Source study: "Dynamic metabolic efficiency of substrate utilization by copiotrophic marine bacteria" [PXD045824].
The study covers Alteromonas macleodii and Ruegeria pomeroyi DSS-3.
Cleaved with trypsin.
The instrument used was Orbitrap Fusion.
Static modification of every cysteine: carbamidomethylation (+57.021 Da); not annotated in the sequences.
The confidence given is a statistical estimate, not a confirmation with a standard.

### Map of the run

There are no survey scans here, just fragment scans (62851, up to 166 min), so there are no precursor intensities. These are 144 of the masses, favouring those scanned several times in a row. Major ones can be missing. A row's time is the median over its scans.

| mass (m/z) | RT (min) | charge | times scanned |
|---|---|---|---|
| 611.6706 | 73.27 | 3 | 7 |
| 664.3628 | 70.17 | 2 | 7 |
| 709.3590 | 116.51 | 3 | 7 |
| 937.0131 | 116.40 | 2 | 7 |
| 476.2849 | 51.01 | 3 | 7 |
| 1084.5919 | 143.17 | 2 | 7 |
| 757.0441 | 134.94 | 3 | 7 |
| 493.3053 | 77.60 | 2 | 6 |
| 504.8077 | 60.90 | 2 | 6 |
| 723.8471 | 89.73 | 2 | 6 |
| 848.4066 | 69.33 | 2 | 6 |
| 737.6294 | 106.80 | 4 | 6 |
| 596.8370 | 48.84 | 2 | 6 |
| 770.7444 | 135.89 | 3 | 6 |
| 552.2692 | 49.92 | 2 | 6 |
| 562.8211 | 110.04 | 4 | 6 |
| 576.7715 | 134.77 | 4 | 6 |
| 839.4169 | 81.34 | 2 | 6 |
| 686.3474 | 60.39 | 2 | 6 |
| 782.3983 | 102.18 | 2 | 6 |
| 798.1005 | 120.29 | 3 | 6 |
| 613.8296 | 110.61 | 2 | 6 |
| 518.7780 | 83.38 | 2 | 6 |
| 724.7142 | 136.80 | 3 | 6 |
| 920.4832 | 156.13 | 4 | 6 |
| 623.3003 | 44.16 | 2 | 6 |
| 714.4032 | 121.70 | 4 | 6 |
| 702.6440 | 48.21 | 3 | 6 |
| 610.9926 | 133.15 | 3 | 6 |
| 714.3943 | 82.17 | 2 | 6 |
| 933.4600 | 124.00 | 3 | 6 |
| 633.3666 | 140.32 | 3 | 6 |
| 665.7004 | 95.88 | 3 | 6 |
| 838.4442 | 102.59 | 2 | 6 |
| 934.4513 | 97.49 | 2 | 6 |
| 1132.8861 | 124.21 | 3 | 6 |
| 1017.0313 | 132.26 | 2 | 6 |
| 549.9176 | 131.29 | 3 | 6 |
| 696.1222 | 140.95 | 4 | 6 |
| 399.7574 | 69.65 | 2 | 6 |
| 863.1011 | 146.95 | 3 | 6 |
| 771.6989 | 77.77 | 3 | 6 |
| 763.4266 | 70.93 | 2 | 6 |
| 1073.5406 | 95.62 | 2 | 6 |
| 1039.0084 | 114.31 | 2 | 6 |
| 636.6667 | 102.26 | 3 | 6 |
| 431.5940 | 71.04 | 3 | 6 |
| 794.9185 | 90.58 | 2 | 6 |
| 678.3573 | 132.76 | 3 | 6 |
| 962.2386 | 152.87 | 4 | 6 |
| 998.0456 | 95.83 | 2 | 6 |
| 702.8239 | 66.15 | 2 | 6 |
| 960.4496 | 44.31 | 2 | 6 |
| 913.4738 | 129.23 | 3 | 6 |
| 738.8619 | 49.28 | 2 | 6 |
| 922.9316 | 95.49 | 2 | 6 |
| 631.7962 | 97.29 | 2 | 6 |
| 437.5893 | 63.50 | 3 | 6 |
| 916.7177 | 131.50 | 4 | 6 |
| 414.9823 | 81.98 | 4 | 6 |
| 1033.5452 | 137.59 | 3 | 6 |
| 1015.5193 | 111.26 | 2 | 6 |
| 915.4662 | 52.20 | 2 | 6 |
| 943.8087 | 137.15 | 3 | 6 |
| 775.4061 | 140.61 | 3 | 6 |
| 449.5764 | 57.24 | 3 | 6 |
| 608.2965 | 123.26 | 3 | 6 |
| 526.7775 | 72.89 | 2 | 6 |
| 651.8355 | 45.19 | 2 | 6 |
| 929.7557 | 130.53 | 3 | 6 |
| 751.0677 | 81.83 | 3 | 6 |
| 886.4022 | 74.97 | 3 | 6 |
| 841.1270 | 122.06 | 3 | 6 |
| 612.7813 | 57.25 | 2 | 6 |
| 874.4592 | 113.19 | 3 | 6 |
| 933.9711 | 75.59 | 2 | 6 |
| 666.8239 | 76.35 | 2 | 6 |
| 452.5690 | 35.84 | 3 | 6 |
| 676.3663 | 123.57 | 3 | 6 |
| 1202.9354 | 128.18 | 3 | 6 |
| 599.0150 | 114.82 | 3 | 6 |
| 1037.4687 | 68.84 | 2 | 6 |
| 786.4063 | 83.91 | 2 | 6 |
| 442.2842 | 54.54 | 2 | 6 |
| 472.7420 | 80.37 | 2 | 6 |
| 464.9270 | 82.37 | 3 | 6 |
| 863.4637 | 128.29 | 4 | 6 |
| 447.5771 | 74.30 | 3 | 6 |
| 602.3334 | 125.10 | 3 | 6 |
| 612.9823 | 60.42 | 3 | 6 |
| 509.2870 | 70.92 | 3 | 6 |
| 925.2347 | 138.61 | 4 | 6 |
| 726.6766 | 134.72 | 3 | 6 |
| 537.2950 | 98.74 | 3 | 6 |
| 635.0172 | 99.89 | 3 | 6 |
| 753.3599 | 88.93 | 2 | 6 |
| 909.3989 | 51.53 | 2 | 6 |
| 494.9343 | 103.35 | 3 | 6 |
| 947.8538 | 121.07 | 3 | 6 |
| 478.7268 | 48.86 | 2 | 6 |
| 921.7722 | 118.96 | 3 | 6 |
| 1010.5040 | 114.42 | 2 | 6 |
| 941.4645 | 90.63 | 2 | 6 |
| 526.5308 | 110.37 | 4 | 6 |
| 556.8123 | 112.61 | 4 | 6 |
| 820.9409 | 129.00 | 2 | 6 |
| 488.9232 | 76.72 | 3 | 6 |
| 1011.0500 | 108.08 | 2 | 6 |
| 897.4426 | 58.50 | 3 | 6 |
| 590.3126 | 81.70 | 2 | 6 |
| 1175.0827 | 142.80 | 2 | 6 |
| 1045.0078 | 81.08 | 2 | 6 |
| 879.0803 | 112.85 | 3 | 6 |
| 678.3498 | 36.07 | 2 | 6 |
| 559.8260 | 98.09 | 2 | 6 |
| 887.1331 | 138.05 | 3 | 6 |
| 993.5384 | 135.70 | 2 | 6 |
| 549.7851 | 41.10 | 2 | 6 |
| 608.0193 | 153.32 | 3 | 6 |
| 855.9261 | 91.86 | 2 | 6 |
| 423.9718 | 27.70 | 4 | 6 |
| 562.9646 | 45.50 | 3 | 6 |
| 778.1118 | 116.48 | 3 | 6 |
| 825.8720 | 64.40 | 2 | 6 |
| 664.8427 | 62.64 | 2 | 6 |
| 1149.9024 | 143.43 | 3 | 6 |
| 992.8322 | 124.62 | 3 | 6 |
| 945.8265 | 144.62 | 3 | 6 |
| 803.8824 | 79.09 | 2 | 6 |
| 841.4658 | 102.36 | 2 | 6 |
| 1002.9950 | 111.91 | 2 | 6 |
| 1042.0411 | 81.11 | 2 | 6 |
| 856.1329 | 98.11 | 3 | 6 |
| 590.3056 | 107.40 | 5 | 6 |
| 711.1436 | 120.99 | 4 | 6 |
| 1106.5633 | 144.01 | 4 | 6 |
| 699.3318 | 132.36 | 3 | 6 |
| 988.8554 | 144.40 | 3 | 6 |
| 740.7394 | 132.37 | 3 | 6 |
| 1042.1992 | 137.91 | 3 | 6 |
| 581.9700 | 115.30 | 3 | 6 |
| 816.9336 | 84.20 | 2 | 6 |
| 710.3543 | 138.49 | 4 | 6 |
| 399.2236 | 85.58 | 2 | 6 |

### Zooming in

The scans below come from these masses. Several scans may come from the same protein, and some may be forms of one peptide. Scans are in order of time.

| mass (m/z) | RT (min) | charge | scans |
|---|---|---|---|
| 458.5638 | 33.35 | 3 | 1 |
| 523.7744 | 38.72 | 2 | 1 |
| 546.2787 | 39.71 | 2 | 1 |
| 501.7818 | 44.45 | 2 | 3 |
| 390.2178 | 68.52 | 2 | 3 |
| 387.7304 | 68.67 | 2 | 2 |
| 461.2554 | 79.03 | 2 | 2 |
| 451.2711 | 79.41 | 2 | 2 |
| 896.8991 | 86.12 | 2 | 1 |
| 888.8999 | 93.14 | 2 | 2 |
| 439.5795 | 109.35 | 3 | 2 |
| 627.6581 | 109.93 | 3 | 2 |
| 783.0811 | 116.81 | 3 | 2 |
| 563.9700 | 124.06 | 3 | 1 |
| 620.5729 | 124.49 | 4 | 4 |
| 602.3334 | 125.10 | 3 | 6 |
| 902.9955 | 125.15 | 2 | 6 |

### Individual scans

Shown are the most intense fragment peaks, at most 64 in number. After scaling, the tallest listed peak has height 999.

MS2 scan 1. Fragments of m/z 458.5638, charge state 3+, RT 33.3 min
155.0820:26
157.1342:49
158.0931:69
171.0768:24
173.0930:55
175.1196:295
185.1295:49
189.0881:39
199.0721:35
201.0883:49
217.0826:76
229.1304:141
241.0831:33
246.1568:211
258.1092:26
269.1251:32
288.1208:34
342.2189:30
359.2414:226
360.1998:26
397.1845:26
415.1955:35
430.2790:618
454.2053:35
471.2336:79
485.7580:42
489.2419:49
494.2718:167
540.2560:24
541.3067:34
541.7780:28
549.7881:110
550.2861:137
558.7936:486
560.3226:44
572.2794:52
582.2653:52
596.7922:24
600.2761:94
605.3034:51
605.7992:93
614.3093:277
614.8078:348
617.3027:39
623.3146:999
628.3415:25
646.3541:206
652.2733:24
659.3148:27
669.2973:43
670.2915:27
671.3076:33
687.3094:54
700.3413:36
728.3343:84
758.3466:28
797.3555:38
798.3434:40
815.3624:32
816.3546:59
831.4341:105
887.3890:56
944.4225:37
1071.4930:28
Identified fragments:
175.1196 → y1 +R
246.1568 → y2 +A
359.2414 → y3 +I
430.2790 → y4 +A
646.3541 → y6 +SE
831.4341 → y8 +GQ
494.2718 → y9^2 +R
558.7936 → y10^2 +E
623.3146 → y11^2 +E
258.1092 → b3 +GAE
600.2761 → b6 +ERG
728.3343 → b7 +Q
815.3624 → b8 +S
158.0931 → y1-NH3
229.1304 → y2-NH3
342.2189 → y3-NH3
541.3067 → y5-H2O
628.3415 → y6-H2O
485.7580 → y9-NH3^2
549.7881 → y10-H2O^2
614.3093 → y11-H2O^2
614.8078 → y11-NH3^2
582.2653 → b6-H2O
797.3555 → b8-H2O
798.3434 → b8-NH3
572.2794 → a6
700.3413 → a7
157.1342 → internal AI-CO
173.0930 → internal AE-CO
185.1295 → internal AI
189.0881 → internal SE-CO
199.0721 → internal SE-H2O
201.0883 → internal AE
217.0826 → internal SE
288.1208 → internal SEA
397.1845 → internal EER-H2O
415.1955 → internal EER
471.2336 → internal ERGQ
550.2861 → y10-H2O^2 M+1
ID: GAEERGQSEAIAR, very high, 99%

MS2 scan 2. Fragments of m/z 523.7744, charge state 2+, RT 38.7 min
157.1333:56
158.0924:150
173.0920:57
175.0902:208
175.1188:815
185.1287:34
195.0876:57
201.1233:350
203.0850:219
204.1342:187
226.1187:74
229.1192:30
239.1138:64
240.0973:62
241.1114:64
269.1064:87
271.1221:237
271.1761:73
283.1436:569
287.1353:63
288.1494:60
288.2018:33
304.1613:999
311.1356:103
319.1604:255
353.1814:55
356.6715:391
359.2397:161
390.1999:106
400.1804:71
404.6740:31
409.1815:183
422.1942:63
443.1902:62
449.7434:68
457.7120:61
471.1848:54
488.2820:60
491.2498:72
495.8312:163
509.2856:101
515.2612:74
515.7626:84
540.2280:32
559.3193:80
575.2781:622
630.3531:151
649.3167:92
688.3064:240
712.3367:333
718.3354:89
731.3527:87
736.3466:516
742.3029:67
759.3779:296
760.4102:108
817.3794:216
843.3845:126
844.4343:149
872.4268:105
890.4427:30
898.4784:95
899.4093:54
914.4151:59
Identified fragments:
175.1188 → y1 +R
288.2018 → y2 +L
359.2397 → y3 +A
488.2820 → y4 +E
559.3193 → y5 +A
630.3531 → y6 +A
288.1494 → b2 +MR
688.3064 → b6
872.4268 → b8 +AL
158.0924 → y1-NH3
271.1761 → y2-NH3
898.4784 → y8-NH3
449.7434 → y8-NH3^2
271.1221 → b2-NH3
844.4343 → a8
515.2612 → precursor-NH3^2
515.7626 → precursor-NH3^2 M+1
ID: MREAAEALR, very high, 99%
Probable co-eluting peptide: MAMHGVDER (2+, m/z 523.23): b2 203.0850, y2 304.1613, b4 471.1848, y5 575.2781, y6 712.3367, b7 742.3029, y8 914.4151

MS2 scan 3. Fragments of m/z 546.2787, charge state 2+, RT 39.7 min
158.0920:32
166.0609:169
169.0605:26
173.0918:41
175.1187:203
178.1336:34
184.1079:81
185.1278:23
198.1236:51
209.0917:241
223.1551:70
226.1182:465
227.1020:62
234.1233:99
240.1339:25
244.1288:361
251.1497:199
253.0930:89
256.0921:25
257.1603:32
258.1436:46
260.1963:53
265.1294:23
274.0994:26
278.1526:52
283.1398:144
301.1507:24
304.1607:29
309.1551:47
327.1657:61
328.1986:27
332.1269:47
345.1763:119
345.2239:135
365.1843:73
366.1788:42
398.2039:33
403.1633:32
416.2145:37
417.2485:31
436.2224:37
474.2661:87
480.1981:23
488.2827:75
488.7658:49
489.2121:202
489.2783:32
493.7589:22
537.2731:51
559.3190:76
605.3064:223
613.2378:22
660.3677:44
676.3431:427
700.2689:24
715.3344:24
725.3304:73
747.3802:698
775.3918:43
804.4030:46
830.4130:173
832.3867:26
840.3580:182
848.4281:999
Identified fragments:
175.1187 → y1 +R
345.2239 → y3 +AV
474.2661 → y4 +E
605.3064 → y5 +M
676.3431 → y6 +A
747.3802 → y7 +A
848.4281 → y8 +T
488.7658 → y9^2 +K
244.1288 → b2 +DK
345.1763 → b3 +T
416.2145 → b4 +A
158.0920 → y1-NH3
257.1603 → y2-NH3
328.1986 → y3-NH3
365.1843 → y7-H2O^2
830.4130 → y8-H2O
226.1182 → b2-H2O
227.1020 → b2-NH3
327.1657 → b3-H2O
398.2039 → b4-H2O
537.2731 → precursor-H2O^2
173.0918 → internal TA
332.1269 → internal AME
403.1633 → internal AAME
ID: DKTAAMEAVR, very high, 99%
Probable co-eluting peptide: IHDSAMASMK (2+, m/z 545.75): b2 251.1497, y2 278.1526, b3 366.1788, y4 436.2224, y7 725.3304, y8 840.3580

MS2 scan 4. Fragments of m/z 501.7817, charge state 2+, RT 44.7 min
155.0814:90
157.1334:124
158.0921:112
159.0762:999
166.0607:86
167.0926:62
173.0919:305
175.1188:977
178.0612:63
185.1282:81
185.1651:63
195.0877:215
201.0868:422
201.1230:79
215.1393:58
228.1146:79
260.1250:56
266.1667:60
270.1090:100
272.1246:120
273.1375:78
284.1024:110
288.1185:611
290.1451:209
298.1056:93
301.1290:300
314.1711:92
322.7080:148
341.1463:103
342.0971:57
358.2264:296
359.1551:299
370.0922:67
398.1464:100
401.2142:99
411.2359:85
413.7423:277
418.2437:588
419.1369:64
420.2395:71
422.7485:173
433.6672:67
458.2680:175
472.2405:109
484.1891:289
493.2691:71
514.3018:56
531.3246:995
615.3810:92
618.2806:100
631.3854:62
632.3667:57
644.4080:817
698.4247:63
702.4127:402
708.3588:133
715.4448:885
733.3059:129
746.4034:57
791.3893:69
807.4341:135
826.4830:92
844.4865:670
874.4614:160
Identified fragments:
175.1188 → y1 +R
290.1451 → y2 +D
418.2437 → y3 +K
531.3246 → y4 +I
266.1667 → y4^2
644.4080 → y5 +L
322.7080 → y5^2
715.4448 → y6 +A
358.2264 → y6^2
844.4865 → y7 +E
422.7485 → y7^2
458.2680 → y8^2 +A
159.0762 → b2 +SA
288.1185 → b3 +E
359.1551 → b4 +A
472.2405 → b5 +L
158.0921 → y1-NH3
401.2142 → y3-NH3
514.3018 → y4-NH3
698.4247 → y6-NH3
826.4830 → y7-H2O
413.7423 → y7-H2O^2
270.1090 → b3-H2O
341.1463 → b4-H2O
260.1250 → a3
493.2691 → precursor-NH3^2
157.1334 → internal AL-CO
173.0919 → internal AE-CO
185.1282 → internal AL
201.0868 → internal AE
272.1246 → internal AEA
314.1711 → internal EAL
ID: SAEALIKDR, very high, 99%

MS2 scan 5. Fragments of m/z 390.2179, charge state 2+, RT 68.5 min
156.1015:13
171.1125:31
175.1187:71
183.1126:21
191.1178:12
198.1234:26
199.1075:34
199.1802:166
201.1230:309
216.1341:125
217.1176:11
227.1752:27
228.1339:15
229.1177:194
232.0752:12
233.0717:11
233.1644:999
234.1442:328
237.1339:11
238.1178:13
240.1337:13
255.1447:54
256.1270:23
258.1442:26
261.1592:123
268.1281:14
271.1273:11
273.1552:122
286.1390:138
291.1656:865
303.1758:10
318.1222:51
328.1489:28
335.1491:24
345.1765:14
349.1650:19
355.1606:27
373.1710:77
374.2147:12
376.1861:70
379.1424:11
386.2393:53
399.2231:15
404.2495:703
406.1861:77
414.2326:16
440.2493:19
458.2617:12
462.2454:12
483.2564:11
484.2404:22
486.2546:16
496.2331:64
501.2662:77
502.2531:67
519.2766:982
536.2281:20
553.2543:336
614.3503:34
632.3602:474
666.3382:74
Identified fragments:
234.1442 → y2 +SK
291.1656 → y3 +G
404.2495 → y4 +I
519.2766 → y5 +D
632.3602 → y6 +L
261.1592 → b2 +FL
376.1861 → b3 +D
216.1341 → y2-H2O
217.1176 → y2-NH3
273.1552 → y3-H2O
386.2393 → y4-H2O
501.2662 → y5-H2O
502.2531 → y5-NH3
614.3503 → y6-H2O
233.1644 → a2
171.1125 → internal IG
201.1230 → internal LD-CO
229.1177 → internal LD
240.1337 → internal IGS-H2O
258.1442 → internal IGS
286.1390 → internal DIG
373.1710 → internal DIGS
399.2231 → internal LDIG
ID: FLDIGSK, very high, 99%

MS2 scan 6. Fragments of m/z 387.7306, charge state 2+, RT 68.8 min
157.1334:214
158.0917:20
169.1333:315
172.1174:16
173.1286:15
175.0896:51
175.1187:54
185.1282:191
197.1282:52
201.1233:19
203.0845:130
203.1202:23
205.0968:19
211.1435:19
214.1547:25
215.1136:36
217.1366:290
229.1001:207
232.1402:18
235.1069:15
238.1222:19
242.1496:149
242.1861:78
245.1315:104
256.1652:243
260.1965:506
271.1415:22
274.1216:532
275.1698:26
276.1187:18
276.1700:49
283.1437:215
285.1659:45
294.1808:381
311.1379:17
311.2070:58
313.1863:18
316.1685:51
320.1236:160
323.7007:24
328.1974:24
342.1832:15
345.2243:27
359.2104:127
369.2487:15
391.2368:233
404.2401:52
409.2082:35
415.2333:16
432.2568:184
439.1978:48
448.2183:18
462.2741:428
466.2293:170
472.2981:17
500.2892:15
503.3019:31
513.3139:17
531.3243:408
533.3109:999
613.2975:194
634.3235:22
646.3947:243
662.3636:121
Identified fragments:
260.1965 → y2 +LK
391.2368 → y3 +M
462.2741 → y4 +A
533.3109 → y5 +A
646.3947 → y6 +I
323.7007 → y6^2
242.1496 → b3 +GAI
313.1863 → b4 +A
242.1861 → y2-H2O
214.1547 → a3
256.1652 → internal AIA
274.1216 → internal AAM
316.1685 → internal AML
ID: GAIAAMLK, very high, 99%

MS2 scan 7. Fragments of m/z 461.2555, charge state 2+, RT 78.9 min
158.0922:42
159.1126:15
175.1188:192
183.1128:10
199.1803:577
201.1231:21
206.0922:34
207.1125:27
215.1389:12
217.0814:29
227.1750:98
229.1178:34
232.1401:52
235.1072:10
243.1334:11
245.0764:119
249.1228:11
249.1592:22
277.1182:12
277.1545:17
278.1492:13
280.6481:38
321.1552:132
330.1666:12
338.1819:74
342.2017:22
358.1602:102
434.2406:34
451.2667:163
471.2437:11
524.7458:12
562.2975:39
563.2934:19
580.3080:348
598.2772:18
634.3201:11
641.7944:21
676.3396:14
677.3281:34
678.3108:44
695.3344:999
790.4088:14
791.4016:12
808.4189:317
Identified fragments:
175.1188 → y1 +R
338.1819 → y2 +Y
451.2667 → y3 +L
580.3080 → y4 +E
695.3344 → y5 +D
808.4189 → y6 +L
227.1750 → b2 +LL
342.2017 → b3 +D
471.2437 → b4 +E
158.0922 → y1-NH3
321.1552 → y2-NH3
434.2406 → y3-NH3
562.2975 → y4-H2O
677.3281 → y5-H2O
678.3108 → y5-NH3
790.4088 → y6-H2O
199.1803 → a2
201.1231 → internal LD-CO
215.1389 → internal EL-CO
217.0814 → internal DE-CO
229.1178 → internal LD
243.1334 → internal EL
245.0764 → internal DE
249.1592 → internal LY-CO
277.1545 → internal LY
358.1602 → internal LDE
ID: LLDELYR, very high, 99%

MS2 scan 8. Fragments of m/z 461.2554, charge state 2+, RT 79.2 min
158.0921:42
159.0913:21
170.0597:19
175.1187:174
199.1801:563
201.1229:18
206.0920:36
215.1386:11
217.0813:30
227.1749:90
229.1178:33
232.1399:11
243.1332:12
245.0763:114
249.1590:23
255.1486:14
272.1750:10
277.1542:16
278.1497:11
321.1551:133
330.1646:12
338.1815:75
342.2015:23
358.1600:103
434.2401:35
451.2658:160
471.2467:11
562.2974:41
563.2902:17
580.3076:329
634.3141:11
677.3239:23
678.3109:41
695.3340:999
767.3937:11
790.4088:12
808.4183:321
Same precursor as scan 7 and at about the same time. Recurring here: scan 7's b3, b4, y1, y2, y3, y4, y5 and y6.
Identified fragments:
175.1187 → y1 +R
338.1815 → y2 +Y
451.2658 → y3 +L
580.3076 → y4 +E
695.3340 → y5 +D
808.4183 → y6 +L
227.1749 → b2 +LL
342.2015 → b3 +D
471.2467 → b4 +E
158.0921 → y1-NH3
321.1551 → y2-NH3
434.2401 → y3-NH3
562.2974 → y4-H2O
677.3239 → y5-H2O
678.3109 → y5-NH3
790.4088 → y6-H2O
199.1801 → a2
201.1229 → internal LD-CO
215.1386 → internal EL-CO
217.0813 → internal DE-CO
229.1178 → internal LD
243.1332 → internal EL
245.0763 → internal DE
249.1590 → internal LY-CO
277.1542 → internal LY
358.1600 → internal LDE
ID: LLDELYR, very high, 99%

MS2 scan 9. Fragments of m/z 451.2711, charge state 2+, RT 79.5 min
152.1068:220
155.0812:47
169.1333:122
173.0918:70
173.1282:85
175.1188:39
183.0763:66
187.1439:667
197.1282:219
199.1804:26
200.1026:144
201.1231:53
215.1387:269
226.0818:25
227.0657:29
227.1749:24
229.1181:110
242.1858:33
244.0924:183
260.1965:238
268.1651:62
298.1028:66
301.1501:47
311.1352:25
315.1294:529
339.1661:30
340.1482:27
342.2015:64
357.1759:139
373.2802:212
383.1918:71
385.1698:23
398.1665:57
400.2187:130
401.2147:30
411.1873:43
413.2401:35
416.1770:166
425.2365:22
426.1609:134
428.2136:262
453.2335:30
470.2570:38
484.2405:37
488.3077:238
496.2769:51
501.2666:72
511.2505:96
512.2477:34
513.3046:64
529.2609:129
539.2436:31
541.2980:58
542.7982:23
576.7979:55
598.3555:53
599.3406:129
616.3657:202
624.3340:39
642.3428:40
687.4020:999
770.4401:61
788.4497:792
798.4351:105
Identified fragments:
260.1965 → y2 +LK
373.2802 → y3 +L
488.3077 → y4 +D
616.3657 → y5 +Q
687.4020 → y6 +A
788.4497 → y7 +T
215.1387 → b2 +LT
529.2609 → b5 +AQD
642.3428 → b6 +L
242.1858 → y2-H2O
598.3555 → y5-H2O
599.3406 → y5-NH3
770.4401 → y7-H2O
197.1282 → b2-H2O
268.1651 → b3-H2O
511.2505 → b5-H2O
624.3340 → b6-H2O
187.1439 → a2
501.2666 → a5
155.0812 → internal TA-H2O
173.0918 → internal TA
199.1804 → internal LL-CO
200.1026 → internal AQ
201.1231 → internal DL-CO
227.1749 → internal LL
229.1181 → internal DL
244.0924 → internal QD
301.1501 → internal TAQ
315.1294 → internal AQD
342.2015 → internal DLL
357.1759 → internal QDL
416.1770 → internal TAQD
428.2136 → internal AQDL
470.2570 → internal QDLL
ID: LTAQDLLK, very high, 99%

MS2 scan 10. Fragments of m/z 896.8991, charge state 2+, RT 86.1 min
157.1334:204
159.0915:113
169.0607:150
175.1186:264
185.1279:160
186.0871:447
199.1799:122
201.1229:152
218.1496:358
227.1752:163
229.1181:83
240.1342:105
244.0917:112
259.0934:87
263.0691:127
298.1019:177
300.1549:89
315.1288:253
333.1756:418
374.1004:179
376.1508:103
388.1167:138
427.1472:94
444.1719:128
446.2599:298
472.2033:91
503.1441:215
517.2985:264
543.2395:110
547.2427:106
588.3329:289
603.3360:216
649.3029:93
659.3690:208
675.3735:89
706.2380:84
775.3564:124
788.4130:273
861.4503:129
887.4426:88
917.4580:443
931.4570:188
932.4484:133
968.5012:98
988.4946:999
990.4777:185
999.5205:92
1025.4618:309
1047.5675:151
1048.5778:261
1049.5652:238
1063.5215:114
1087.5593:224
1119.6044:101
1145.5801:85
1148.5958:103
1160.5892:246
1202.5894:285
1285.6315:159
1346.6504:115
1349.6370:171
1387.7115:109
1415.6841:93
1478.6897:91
Identified fragments:
218.1496 → y2 +AK
333.1756 → y3 +D
446.2599 → y4 +L
517.2985 → y5 +A
588.3329 → y6 +A
659.3690 → y7 +A
788.4130 → y8 +E
917.4580 → y9 +E
988.4946 → y10 +A
1087.5593 → y11 +V
1202.5894 → y12 +D
1349.6370 → y13 +M(+15.99)
186.0871 → b2 +AN
315.1288 → b3 +E
444.1719 → b4 +E
706.2380 → b6 +M(+15.99)D
201.1229 → y2-NH3
1285.6315 → y13-CH4SO
169.0607 → b2-NH3
298.1019 → b3-NH3
427.1472 → b4-NH3
157.1334 → internal AL-CO
185.1279 → internal AL
229.1181 → internal LD
244.0917 → internal NE
259.0934 → internal EE
263.0691 → internal M(+15.99)D
300.1549 → internal VAE
ID: ANEEM(+15.99)DVAEEAAALDAK, very high, 99%

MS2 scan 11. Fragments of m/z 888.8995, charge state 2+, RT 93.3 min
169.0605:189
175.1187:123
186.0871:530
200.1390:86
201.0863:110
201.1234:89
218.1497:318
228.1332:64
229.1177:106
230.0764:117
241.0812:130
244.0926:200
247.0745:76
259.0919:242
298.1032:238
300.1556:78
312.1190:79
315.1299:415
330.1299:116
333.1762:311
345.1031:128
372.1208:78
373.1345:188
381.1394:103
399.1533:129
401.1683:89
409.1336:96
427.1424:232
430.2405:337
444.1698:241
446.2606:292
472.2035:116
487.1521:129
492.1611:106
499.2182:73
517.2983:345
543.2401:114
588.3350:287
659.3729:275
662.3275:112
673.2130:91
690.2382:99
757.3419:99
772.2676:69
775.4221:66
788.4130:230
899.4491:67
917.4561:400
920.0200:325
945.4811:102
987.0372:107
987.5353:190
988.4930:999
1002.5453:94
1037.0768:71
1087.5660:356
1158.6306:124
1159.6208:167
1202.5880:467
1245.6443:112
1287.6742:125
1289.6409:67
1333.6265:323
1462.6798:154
Against scan 10, the neutral mass is about 16.00 Da lighter. Shared peaks include scan 10's y5, y6, y7, y8, y9, y10, y11 and y12. Shifted by that mass: scan 10's b6 to 690.2382, y13 to 1333.6265.
Identified fragments:
218.1497 → y2 +AK
333.1762 → y3 +D
446.2606 → y4 +L
517.2983 → y5 +A
588.3350 → y6 +A
659.3729 → y7 +A
788.4130 → y8 +E
917.4561 → y9 +E
988.4930 → y10 +A
1087.5660 → y11 +V
1202.5880 → y12 +D
1333.6265 → y13 +M
1462.6798 → y14 +E
186.0871 → b2 +AN
315.1299 → b3 +E
444.1698 → b4 +E
690.2382 → b6 +MD
200.1390 → y2-H2O
201.1234 → y2-NH3
899.4491 → y9-H2O
169.0605 → b2-NH3
298.1032 → b3-NH3
427.1424 → b4-NH3
673.2130 → b6-NH3
201.0863 → internal AE
229.1177 → internal LD
241.0812 → internal EE-H2O
244.0926 → internal NE
247.0745 → internal MD
259.0919 → internal EE
300.1556 → internal VAE
312.1190 → internal AEE-H2O
330.1299 → internal AEE
373.1345 → internal NEE
401.1683 → internal AEEA
ID: ANEEMDVAEEAAALDAK, very high, 99%

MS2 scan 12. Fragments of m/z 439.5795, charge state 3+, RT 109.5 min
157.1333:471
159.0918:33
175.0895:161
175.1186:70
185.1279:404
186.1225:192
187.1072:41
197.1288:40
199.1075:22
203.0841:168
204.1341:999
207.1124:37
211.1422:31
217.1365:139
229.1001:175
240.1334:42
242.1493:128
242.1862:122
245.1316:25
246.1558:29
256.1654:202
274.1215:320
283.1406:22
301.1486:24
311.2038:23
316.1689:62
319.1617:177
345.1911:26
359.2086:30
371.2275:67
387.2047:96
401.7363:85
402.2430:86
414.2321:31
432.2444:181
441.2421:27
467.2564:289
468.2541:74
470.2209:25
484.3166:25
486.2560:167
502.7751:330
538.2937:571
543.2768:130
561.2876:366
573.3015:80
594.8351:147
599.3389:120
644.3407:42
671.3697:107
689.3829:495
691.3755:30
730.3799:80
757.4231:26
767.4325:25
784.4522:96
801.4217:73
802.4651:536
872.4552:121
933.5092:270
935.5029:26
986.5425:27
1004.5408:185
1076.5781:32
Compared with scan 6, this peptide measures about 542.27 Da heavier. Shared peaks include that scan's b3. Shifted by that mass, divided by the ion's charge: that scan's y2 to 802.4651 (y7 here), y3 to 933.5092 (y8 here), y4 to 1004.5408 (y9 here), y6^2 to 594.8351 (y11^2 here).
Identified fragments:
204.1341 → y2 +GK
319.1617 → y3 +D
432.2444 → y4 +L
561.2876 → y5 +E
689.3829 → y6 +K
345.1911 → y6^2
802.4651 → y7 +L
401.7363 → y7^2
933.5092 → y8 +M
467.2564 → y8^2
1004.5408 → y9 +A
502.7751 → y9^2
538.2937 → y10^2 +A
594.8351 → y11^2 +I
242.1493 → b3 +GAI
186.1225 → y2-H2O
187.1072 → y2-NH3
301.1486 → y3-H2O
414.2321 → y4-H2O
543.2768 → y5-H2O
671.3697 → y6-H2O
784.4522 → y7-H2O
157.1333 → internal AI-CO
175.0895 → internal AM-CO
185.1279 → internal AI
203.0841 → internal AM
217.1365 → internal ML-CO
242.1862 → internal LK
245.1316 → internal ML
256.1654 → internal AIA
274.1215 → internal AAM
316.1689 → internal AML
371.2275 → internal LKE
387.2047 → internal IAAM
486.2560 → internal KELD
ID: GAIAAMLKELDGK, very high, 99%

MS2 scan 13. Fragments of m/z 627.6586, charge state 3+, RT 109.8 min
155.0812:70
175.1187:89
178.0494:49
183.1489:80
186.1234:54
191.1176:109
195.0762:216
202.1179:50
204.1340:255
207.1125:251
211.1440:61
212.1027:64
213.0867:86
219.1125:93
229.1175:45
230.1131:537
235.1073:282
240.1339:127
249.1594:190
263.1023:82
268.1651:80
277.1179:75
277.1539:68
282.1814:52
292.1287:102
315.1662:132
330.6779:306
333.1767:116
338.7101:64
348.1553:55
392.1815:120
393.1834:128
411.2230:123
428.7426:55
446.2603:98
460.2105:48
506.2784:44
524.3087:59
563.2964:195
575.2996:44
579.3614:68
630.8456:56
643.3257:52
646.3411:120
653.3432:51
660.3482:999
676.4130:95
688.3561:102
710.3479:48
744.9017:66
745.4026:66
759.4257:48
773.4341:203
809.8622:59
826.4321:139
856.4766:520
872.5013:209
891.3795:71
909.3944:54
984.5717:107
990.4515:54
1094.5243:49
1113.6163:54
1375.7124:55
Identified fragments:
204.1340 → y2 +GK
333.1767 → y3 +E
446.2603 → y4 +I
575.2996 → y5 +E
646.3411 → y6 +A
759.4257 → y7 +L
856.4766 → y8 +P
428.7426 → y8^2
984.5717 → y9 +K
1113.6163 → y10 +E
630.8456 → y11^2 +F
1375.7124 → y12 +D
688.3561 → y12^2
744.9017 → y13^2 +L
826.4321 → y14^2 +Y
230.1131 → b2 +TQ
186.1234 → y2-H2O
315.1662 → y3-H2O
212.1027 → b2-H2O
213.0867 → b2-NH3
202.1179 → a2
282.1814 → internal PLA
392.1815 → internal YLD
411.2230 → internal PLAE
524.3087 → internal PLAEI
745.4026 → y13^2 M+1
ID: TQYLDFEKPLAEIEGK, very high, 99%

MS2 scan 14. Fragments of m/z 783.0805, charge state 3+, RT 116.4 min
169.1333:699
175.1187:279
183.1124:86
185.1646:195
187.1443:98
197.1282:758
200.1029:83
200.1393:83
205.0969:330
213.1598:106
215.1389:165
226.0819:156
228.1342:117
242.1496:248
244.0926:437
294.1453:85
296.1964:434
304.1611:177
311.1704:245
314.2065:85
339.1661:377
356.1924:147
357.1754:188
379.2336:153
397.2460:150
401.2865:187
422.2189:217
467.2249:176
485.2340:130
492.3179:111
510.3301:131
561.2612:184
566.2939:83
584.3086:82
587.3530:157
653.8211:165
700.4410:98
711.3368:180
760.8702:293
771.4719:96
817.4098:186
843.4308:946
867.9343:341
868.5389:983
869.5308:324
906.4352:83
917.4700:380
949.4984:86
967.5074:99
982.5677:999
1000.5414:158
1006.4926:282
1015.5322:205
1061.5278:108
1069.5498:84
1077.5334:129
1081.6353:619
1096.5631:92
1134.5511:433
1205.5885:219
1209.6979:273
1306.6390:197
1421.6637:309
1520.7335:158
Identified fragments:
175.1187 → y1 +R
304.1611 → y2 +E
561.2612 → y5 +GAE
843.4308 → y8 +PGK
422.2189 → y8^2
1006.4926 → y9 +Y
1077.5334 → y10 +A
1134.5511 → y11 +G
1205.5885 → y12 +A
1306.6390 → y13 +T
653.8211 → y13^2
1421.6637 → y14 +D
711.3368 → y14^2
1520.7335 → y15 +V
760.8702 → y15^2
817.4098 → y16^2 +L
867.9343 → y17^2 +T
917.4700 → y18^2 +V
1015.5322 → y20^2 +PV
205.0969 → b2 +FG
949.4984 → b20-NH3^2
200.1029 → internal AGA
296.1964 → internal PVV
314.2065 → internal VTL
397.2460 → internal PVVT
510.3301 → internal PVVTL
ID: FGLPVVTLVDTAGAYPGKGAEER, very high, 99%
Probable co-eluting peptide: ENLQVNPALADLLR (2+, m/z 783.44): b2 244.0926, b3 357.1754, y3 401.2865, b4 485.2340, y5 587.3530, y7 771.4719, y9 982.5677, y10 1081.6353, y11 1209.6979

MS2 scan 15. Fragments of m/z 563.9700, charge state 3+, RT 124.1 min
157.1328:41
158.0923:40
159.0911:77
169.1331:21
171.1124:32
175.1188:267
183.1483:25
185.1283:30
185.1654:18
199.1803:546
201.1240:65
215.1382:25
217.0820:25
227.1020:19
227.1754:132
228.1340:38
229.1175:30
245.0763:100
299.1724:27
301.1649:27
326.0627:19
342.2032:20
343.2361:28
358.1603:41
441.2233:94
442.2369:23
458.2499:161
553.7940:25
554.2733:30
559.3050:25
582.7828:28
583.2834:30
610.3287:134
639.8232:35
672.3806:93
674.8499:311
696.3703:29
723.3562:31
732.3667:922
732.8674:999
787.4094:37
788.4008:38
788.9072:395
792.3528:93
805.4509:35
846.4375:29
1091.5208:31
Relative to scan 7, this peptide measures about 768.39 Da heavier. Recurring here: scan 7's b2, b3 and y1.
Identified fragments:
175.1188 → y1 +R
458.2499 → y3 +PW
559.3050 → y4 +T
672.3806 → y5 +L
787.4094 → y6 +D
553.7940 → y8^2 +YR
610.3287 → y9^2 +L
674.8499 → y10^2 +E
732.3667 → y11^2 +D
788.9072 → y12^2 +L
227.1754 → b2 +LL
342.2032 → b3 +D
158.0923 → y1-NH3
441.2233 → y3-NH3
723.3562 → y11-H2O^2
199.1803 → a2
201.1240 → internal LD-CO
215.1382 → internal LT
217.0820 → internal DE-CO
229.1175 → internal LD
245.0763 → internal DE
358.1603 → internal LDE
159.0911 → imm(W)
732.8674 → y11^2 M+1
ID: LLDELYRDLTPWR, very high, 99%

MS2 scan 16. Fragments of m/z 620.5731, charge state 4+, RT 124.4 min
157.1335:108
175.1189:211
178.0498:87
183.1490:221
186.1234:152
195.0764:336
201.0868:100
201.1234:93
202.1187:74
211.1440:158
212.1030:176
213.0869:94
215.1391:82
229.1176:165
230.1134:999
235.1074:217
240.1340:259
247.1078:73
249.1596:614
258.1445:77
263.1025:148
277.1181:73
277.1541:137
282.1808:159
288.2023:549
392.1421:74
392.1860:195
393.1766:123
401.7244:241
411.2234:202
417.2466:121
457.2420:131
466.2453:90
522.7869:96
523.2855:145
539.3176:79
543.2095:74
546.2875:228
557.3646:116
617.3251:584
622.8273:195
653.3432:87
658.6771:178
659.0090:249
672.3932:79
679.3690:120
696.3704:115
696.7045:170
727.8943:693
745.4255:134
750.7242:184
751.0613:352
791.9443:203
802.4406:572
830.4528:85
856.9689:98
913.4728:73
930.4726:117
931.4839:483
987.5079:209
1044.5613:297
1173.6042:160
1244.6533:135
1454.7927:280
Relative to scan 13, the neutral mass is about 598.31 Da heavier. Recurring here: scan 13's b2. Shifted by that mass: that scan's y2 to 802.4406 (y7 here), y3 to 931.4839 (y8 here), y4 to 1044.5613 (y9 here), y5 to 1173.6042 (y10 here), y6 to 1244.6533 (y11 here).
Identified fragments:
175.1189 → y1 +R
288.2023 → y2 +L
417.2466 → y3 +E
546.2875 → y4 +E
617.3251 → y5 +A
745.4255 → y6 +K
802.4406 → y7 +G
401.7244 → y7^2
931.4839 → y8 +E
466.2453 → y8^2
1044.5613 → y9 +I
522.7869 → y9^2
1173.6042 → y10 +E
1244.6533 → y11 +A
622.8273 → y11^2
679.3690 → y12^2 +L
1454.7927 → y13 +P
727.8943 → y13^2
791.9443 → y14^2 +K
987.5079 → y17^2 +DFE
658.6771 → y17^3
696.3704 → y18^3 +L
750.7242 → y19^3 +Y
230.1134 → b2 +TQ
393.1766 → b3 +Y
913.4728 → y8-H2O
457.2420 → y8-H2O^2
212.1030 → b2-H2O
213.0869 → b2-NH3
202.1187 → a2
183.1490 → internal PL-CO
186.1234 → internal GK
201.0868 → internal AE
201.1234 → internal LD-CO
211.1440 → internal PL
229.1176 → internal LD
235.1074 → internal DF-CO
240.1340 → internal EK-H2O
249.1596 → internal YL-CO
258.1445 → internal EK
263.1025 → internal DF
277.1181 → internal FE
277.1541 → internal YL
282.1808 → internal PLA
392.1421 → internal DFE
411.2234 → internal PLAE
659.0090 → y17^3 M+1
696.7045 → y18^3 M+1
751.0613 → y19^3 M+1
ID: TQYLDFEKPLAEIEGKAEELR, very high, 99%

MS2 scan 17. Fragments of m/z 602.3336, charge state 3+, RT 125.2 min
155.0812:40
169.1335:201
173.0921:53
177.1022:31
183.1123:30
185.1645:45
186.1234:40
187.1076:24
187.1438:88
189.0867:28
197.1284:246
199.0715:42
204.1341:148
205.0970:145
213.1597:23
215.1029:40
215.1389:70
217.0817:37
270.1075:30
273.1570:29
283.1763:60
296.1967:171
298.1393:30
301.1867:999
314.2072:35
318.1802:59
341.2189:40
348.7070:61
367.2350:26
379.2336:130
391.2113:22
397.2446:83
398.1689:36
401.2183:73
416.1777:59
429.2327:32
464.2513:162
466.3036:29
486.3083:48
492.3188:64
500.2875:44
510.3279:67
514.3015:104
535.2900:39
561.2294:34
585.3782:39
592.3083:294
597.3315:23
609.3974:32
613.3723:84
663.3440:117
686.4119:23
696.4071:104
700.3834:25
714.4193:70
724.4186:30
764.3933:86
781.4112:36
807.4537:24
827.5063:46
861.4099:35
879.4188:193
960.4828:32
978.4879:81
Against scan 14, this peptide measures about 542.24 Da lighter. The peaks in common include that scan's b2. Moved by the same mass: scan 14's y8 to 301.1867 (y3 here), y9 to 464.2513 (y4 here), y10 to 535.2900 (y5 here), y11 to 592.3083 (y6 here), y12 to 663.3440 (y7 here).
Identified fragments:
204.1341 → y2 +GK
301.1867 → y3 +P
464.2513 → y4 +Y
535.2900 → y5 +A
592.3083 → y6 +G
663.3440 → y7 +A
764.3933 → y8 +T
879.4188 → y9 +D
978.4879 → y10 +V
205.0970 → b2 +FG
318.1802 → b3 +L
514.3015 → b5 +PV
613.3723 → b6 +V
714.4193 → b7 +T
827.5063 → b8 +L
186.1234 → y2-H2O
187.1076 → y2-NH3
283.1763 → y3-H2O
861.4099 → y9-H2O
960.4828 → y10-H2O
696.4071 → b7-H2O
177.1022 → a2
486.3083 → a5
585.3782 → a6
155.0812 → internal PG
169.1335 → internal PV-CO
173.0921 → internal TA
185.1645 → internal LV-CO
187.1438 → internal TL-CO
189.0867 → internal DT-CO
197.1284 → internal PV
199.0715 → internal DT-H2O
213.1597 → internal LV
215.1029 → internal VD
215.1389 → internal TL
217.0817 → internal DT
296.1967 → internal PVV
314.2072 → internal VTL
367.2350 → internal GLPV
397.2446 → internal PVVT
429.2327 → internal TLVD
510.3279 → internal PVVTL
609.3974 → internal PVVTLV
ID: FGLPVVTLVDTAGAYPGK, very high, 99%

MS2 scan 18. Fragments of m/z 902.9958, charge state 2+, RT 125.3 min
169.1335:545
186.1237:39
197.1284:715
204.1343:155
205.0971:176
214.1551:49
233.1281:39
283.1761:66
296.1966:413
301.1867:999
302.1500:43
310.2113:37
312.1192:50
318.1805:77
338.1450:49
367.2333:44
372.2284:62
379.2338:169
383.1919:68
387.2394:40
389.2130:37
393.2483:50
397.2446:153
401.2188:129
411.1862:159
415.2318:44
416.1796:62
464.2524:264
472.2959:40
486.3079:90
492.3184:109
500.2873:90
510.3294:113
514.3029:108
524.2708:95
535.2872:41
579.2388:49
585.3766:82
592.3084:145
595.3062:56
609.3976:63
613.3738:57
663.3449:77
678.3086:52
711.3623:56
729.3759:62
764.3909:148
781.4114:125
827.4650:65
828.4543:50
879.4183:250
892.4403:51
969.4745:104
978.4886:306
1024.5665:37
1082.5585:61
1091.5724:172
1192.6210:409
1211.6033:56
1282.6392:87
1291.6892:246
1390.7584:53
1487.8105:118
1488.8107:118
The same neutral mass as scan 17, at another charge and at about the same time. Recurring here: that scan's y3, y4, y5, y6, y7, y8, y9 and y10.
Identified fragments:
204.1343 → y2 +GK
301.1867 → y3 +P
464.2524 → y4 +Y
535.2872 → y5 +A
592.3084 → y6 +G
663.3449 → y7 +A
764.3909 → y8 +T
879.4183 → y9 +D
978.4886 → y10 +V
1091.5724 → y11 +L
1192.6210 → y12 +T
1291.6892 → y13 +V
1390.7584 → y14 +V
1487.8105 → y15 +P
205.0971 → b2 +FG
318.1805 → b3 +L
415.2318 → b4 +P
514.3029 → b5 +V
613.3738 → b6 +V
186.1237 → y2-H2O
283.1761 → y3-H2O
387.2394 → a4
486.3079 → a5
585.3766 → a6
169.1335 → internal PV-CO
197.1284 → internal PV
296.1966 → internal PVV
310.2113 → internal LPV
367.2333 → internal GLPV
397.2446 → internal PVVT
510.3294 → internal PVVTL
609.3976 → internal PVVTLV
1488.8107 → y15 M+1
ID: FGLPVVTLVDTAGAYPGK, very high, 99%

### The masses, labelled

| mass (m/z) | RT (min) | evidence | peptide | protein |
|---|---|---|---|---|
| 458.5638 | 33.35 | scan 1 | GAEERGQSEAIAR | accA |
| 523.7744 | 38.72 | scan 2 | MREAAEALR | accA |
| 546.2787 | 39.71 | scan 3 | DKTAAMEAVR | accA |
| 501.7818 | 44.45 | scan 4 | SAEALIKDR | accA |
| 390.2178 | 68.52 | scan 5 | FLDIGSK | accA |
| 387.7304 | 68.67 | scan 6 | GAIAAMLK | accA |
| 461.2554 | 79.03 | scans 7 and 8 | LLDELYR | accA |
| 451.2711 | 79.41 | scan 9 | LTAQDLLK | accA |
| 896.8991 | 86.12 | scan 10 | ANEEM(+15.99)DVAEEAAALDAK | accA |
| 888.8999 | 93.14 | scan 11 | ANEEMDVAEEAAALDAK | accA |
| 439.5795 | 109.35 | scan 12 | GAIAAMLKELDGK | accA |
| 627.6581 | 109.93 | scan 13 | TQYLDFEKPLAEIEGK | accA |
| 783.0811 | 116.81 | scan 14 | FGLPVVTLVDTAGAYPGKGAEER | accA |
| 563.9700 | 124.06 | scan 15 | LLDELYRDLTPWR | accA |
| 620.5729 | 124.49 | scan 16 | TQYLDFEKPLAEIEGKAEELR | accA |
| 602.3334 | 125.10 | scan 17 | FGLPVVTLVDTAGAYPGK | accA |
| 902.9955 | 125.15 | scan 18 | FGLPVVTLVDTAGAYPGK | accA |

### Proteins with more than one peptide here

- Scans 1, 2, 3, 4, 5, 6, 7, 8, 9, 10, 11, 12, 13, 14, 15, 16, 17 and 18: 15 peptides of Acetyl-coenzyme A carboxylase carboxyl transferase subunit alpha (accA, Q5LME7). These scans cover residues 2-22, 27-43, 47-59, 150-180, 241-257, 275-306 and 310-316 of its 320 residues.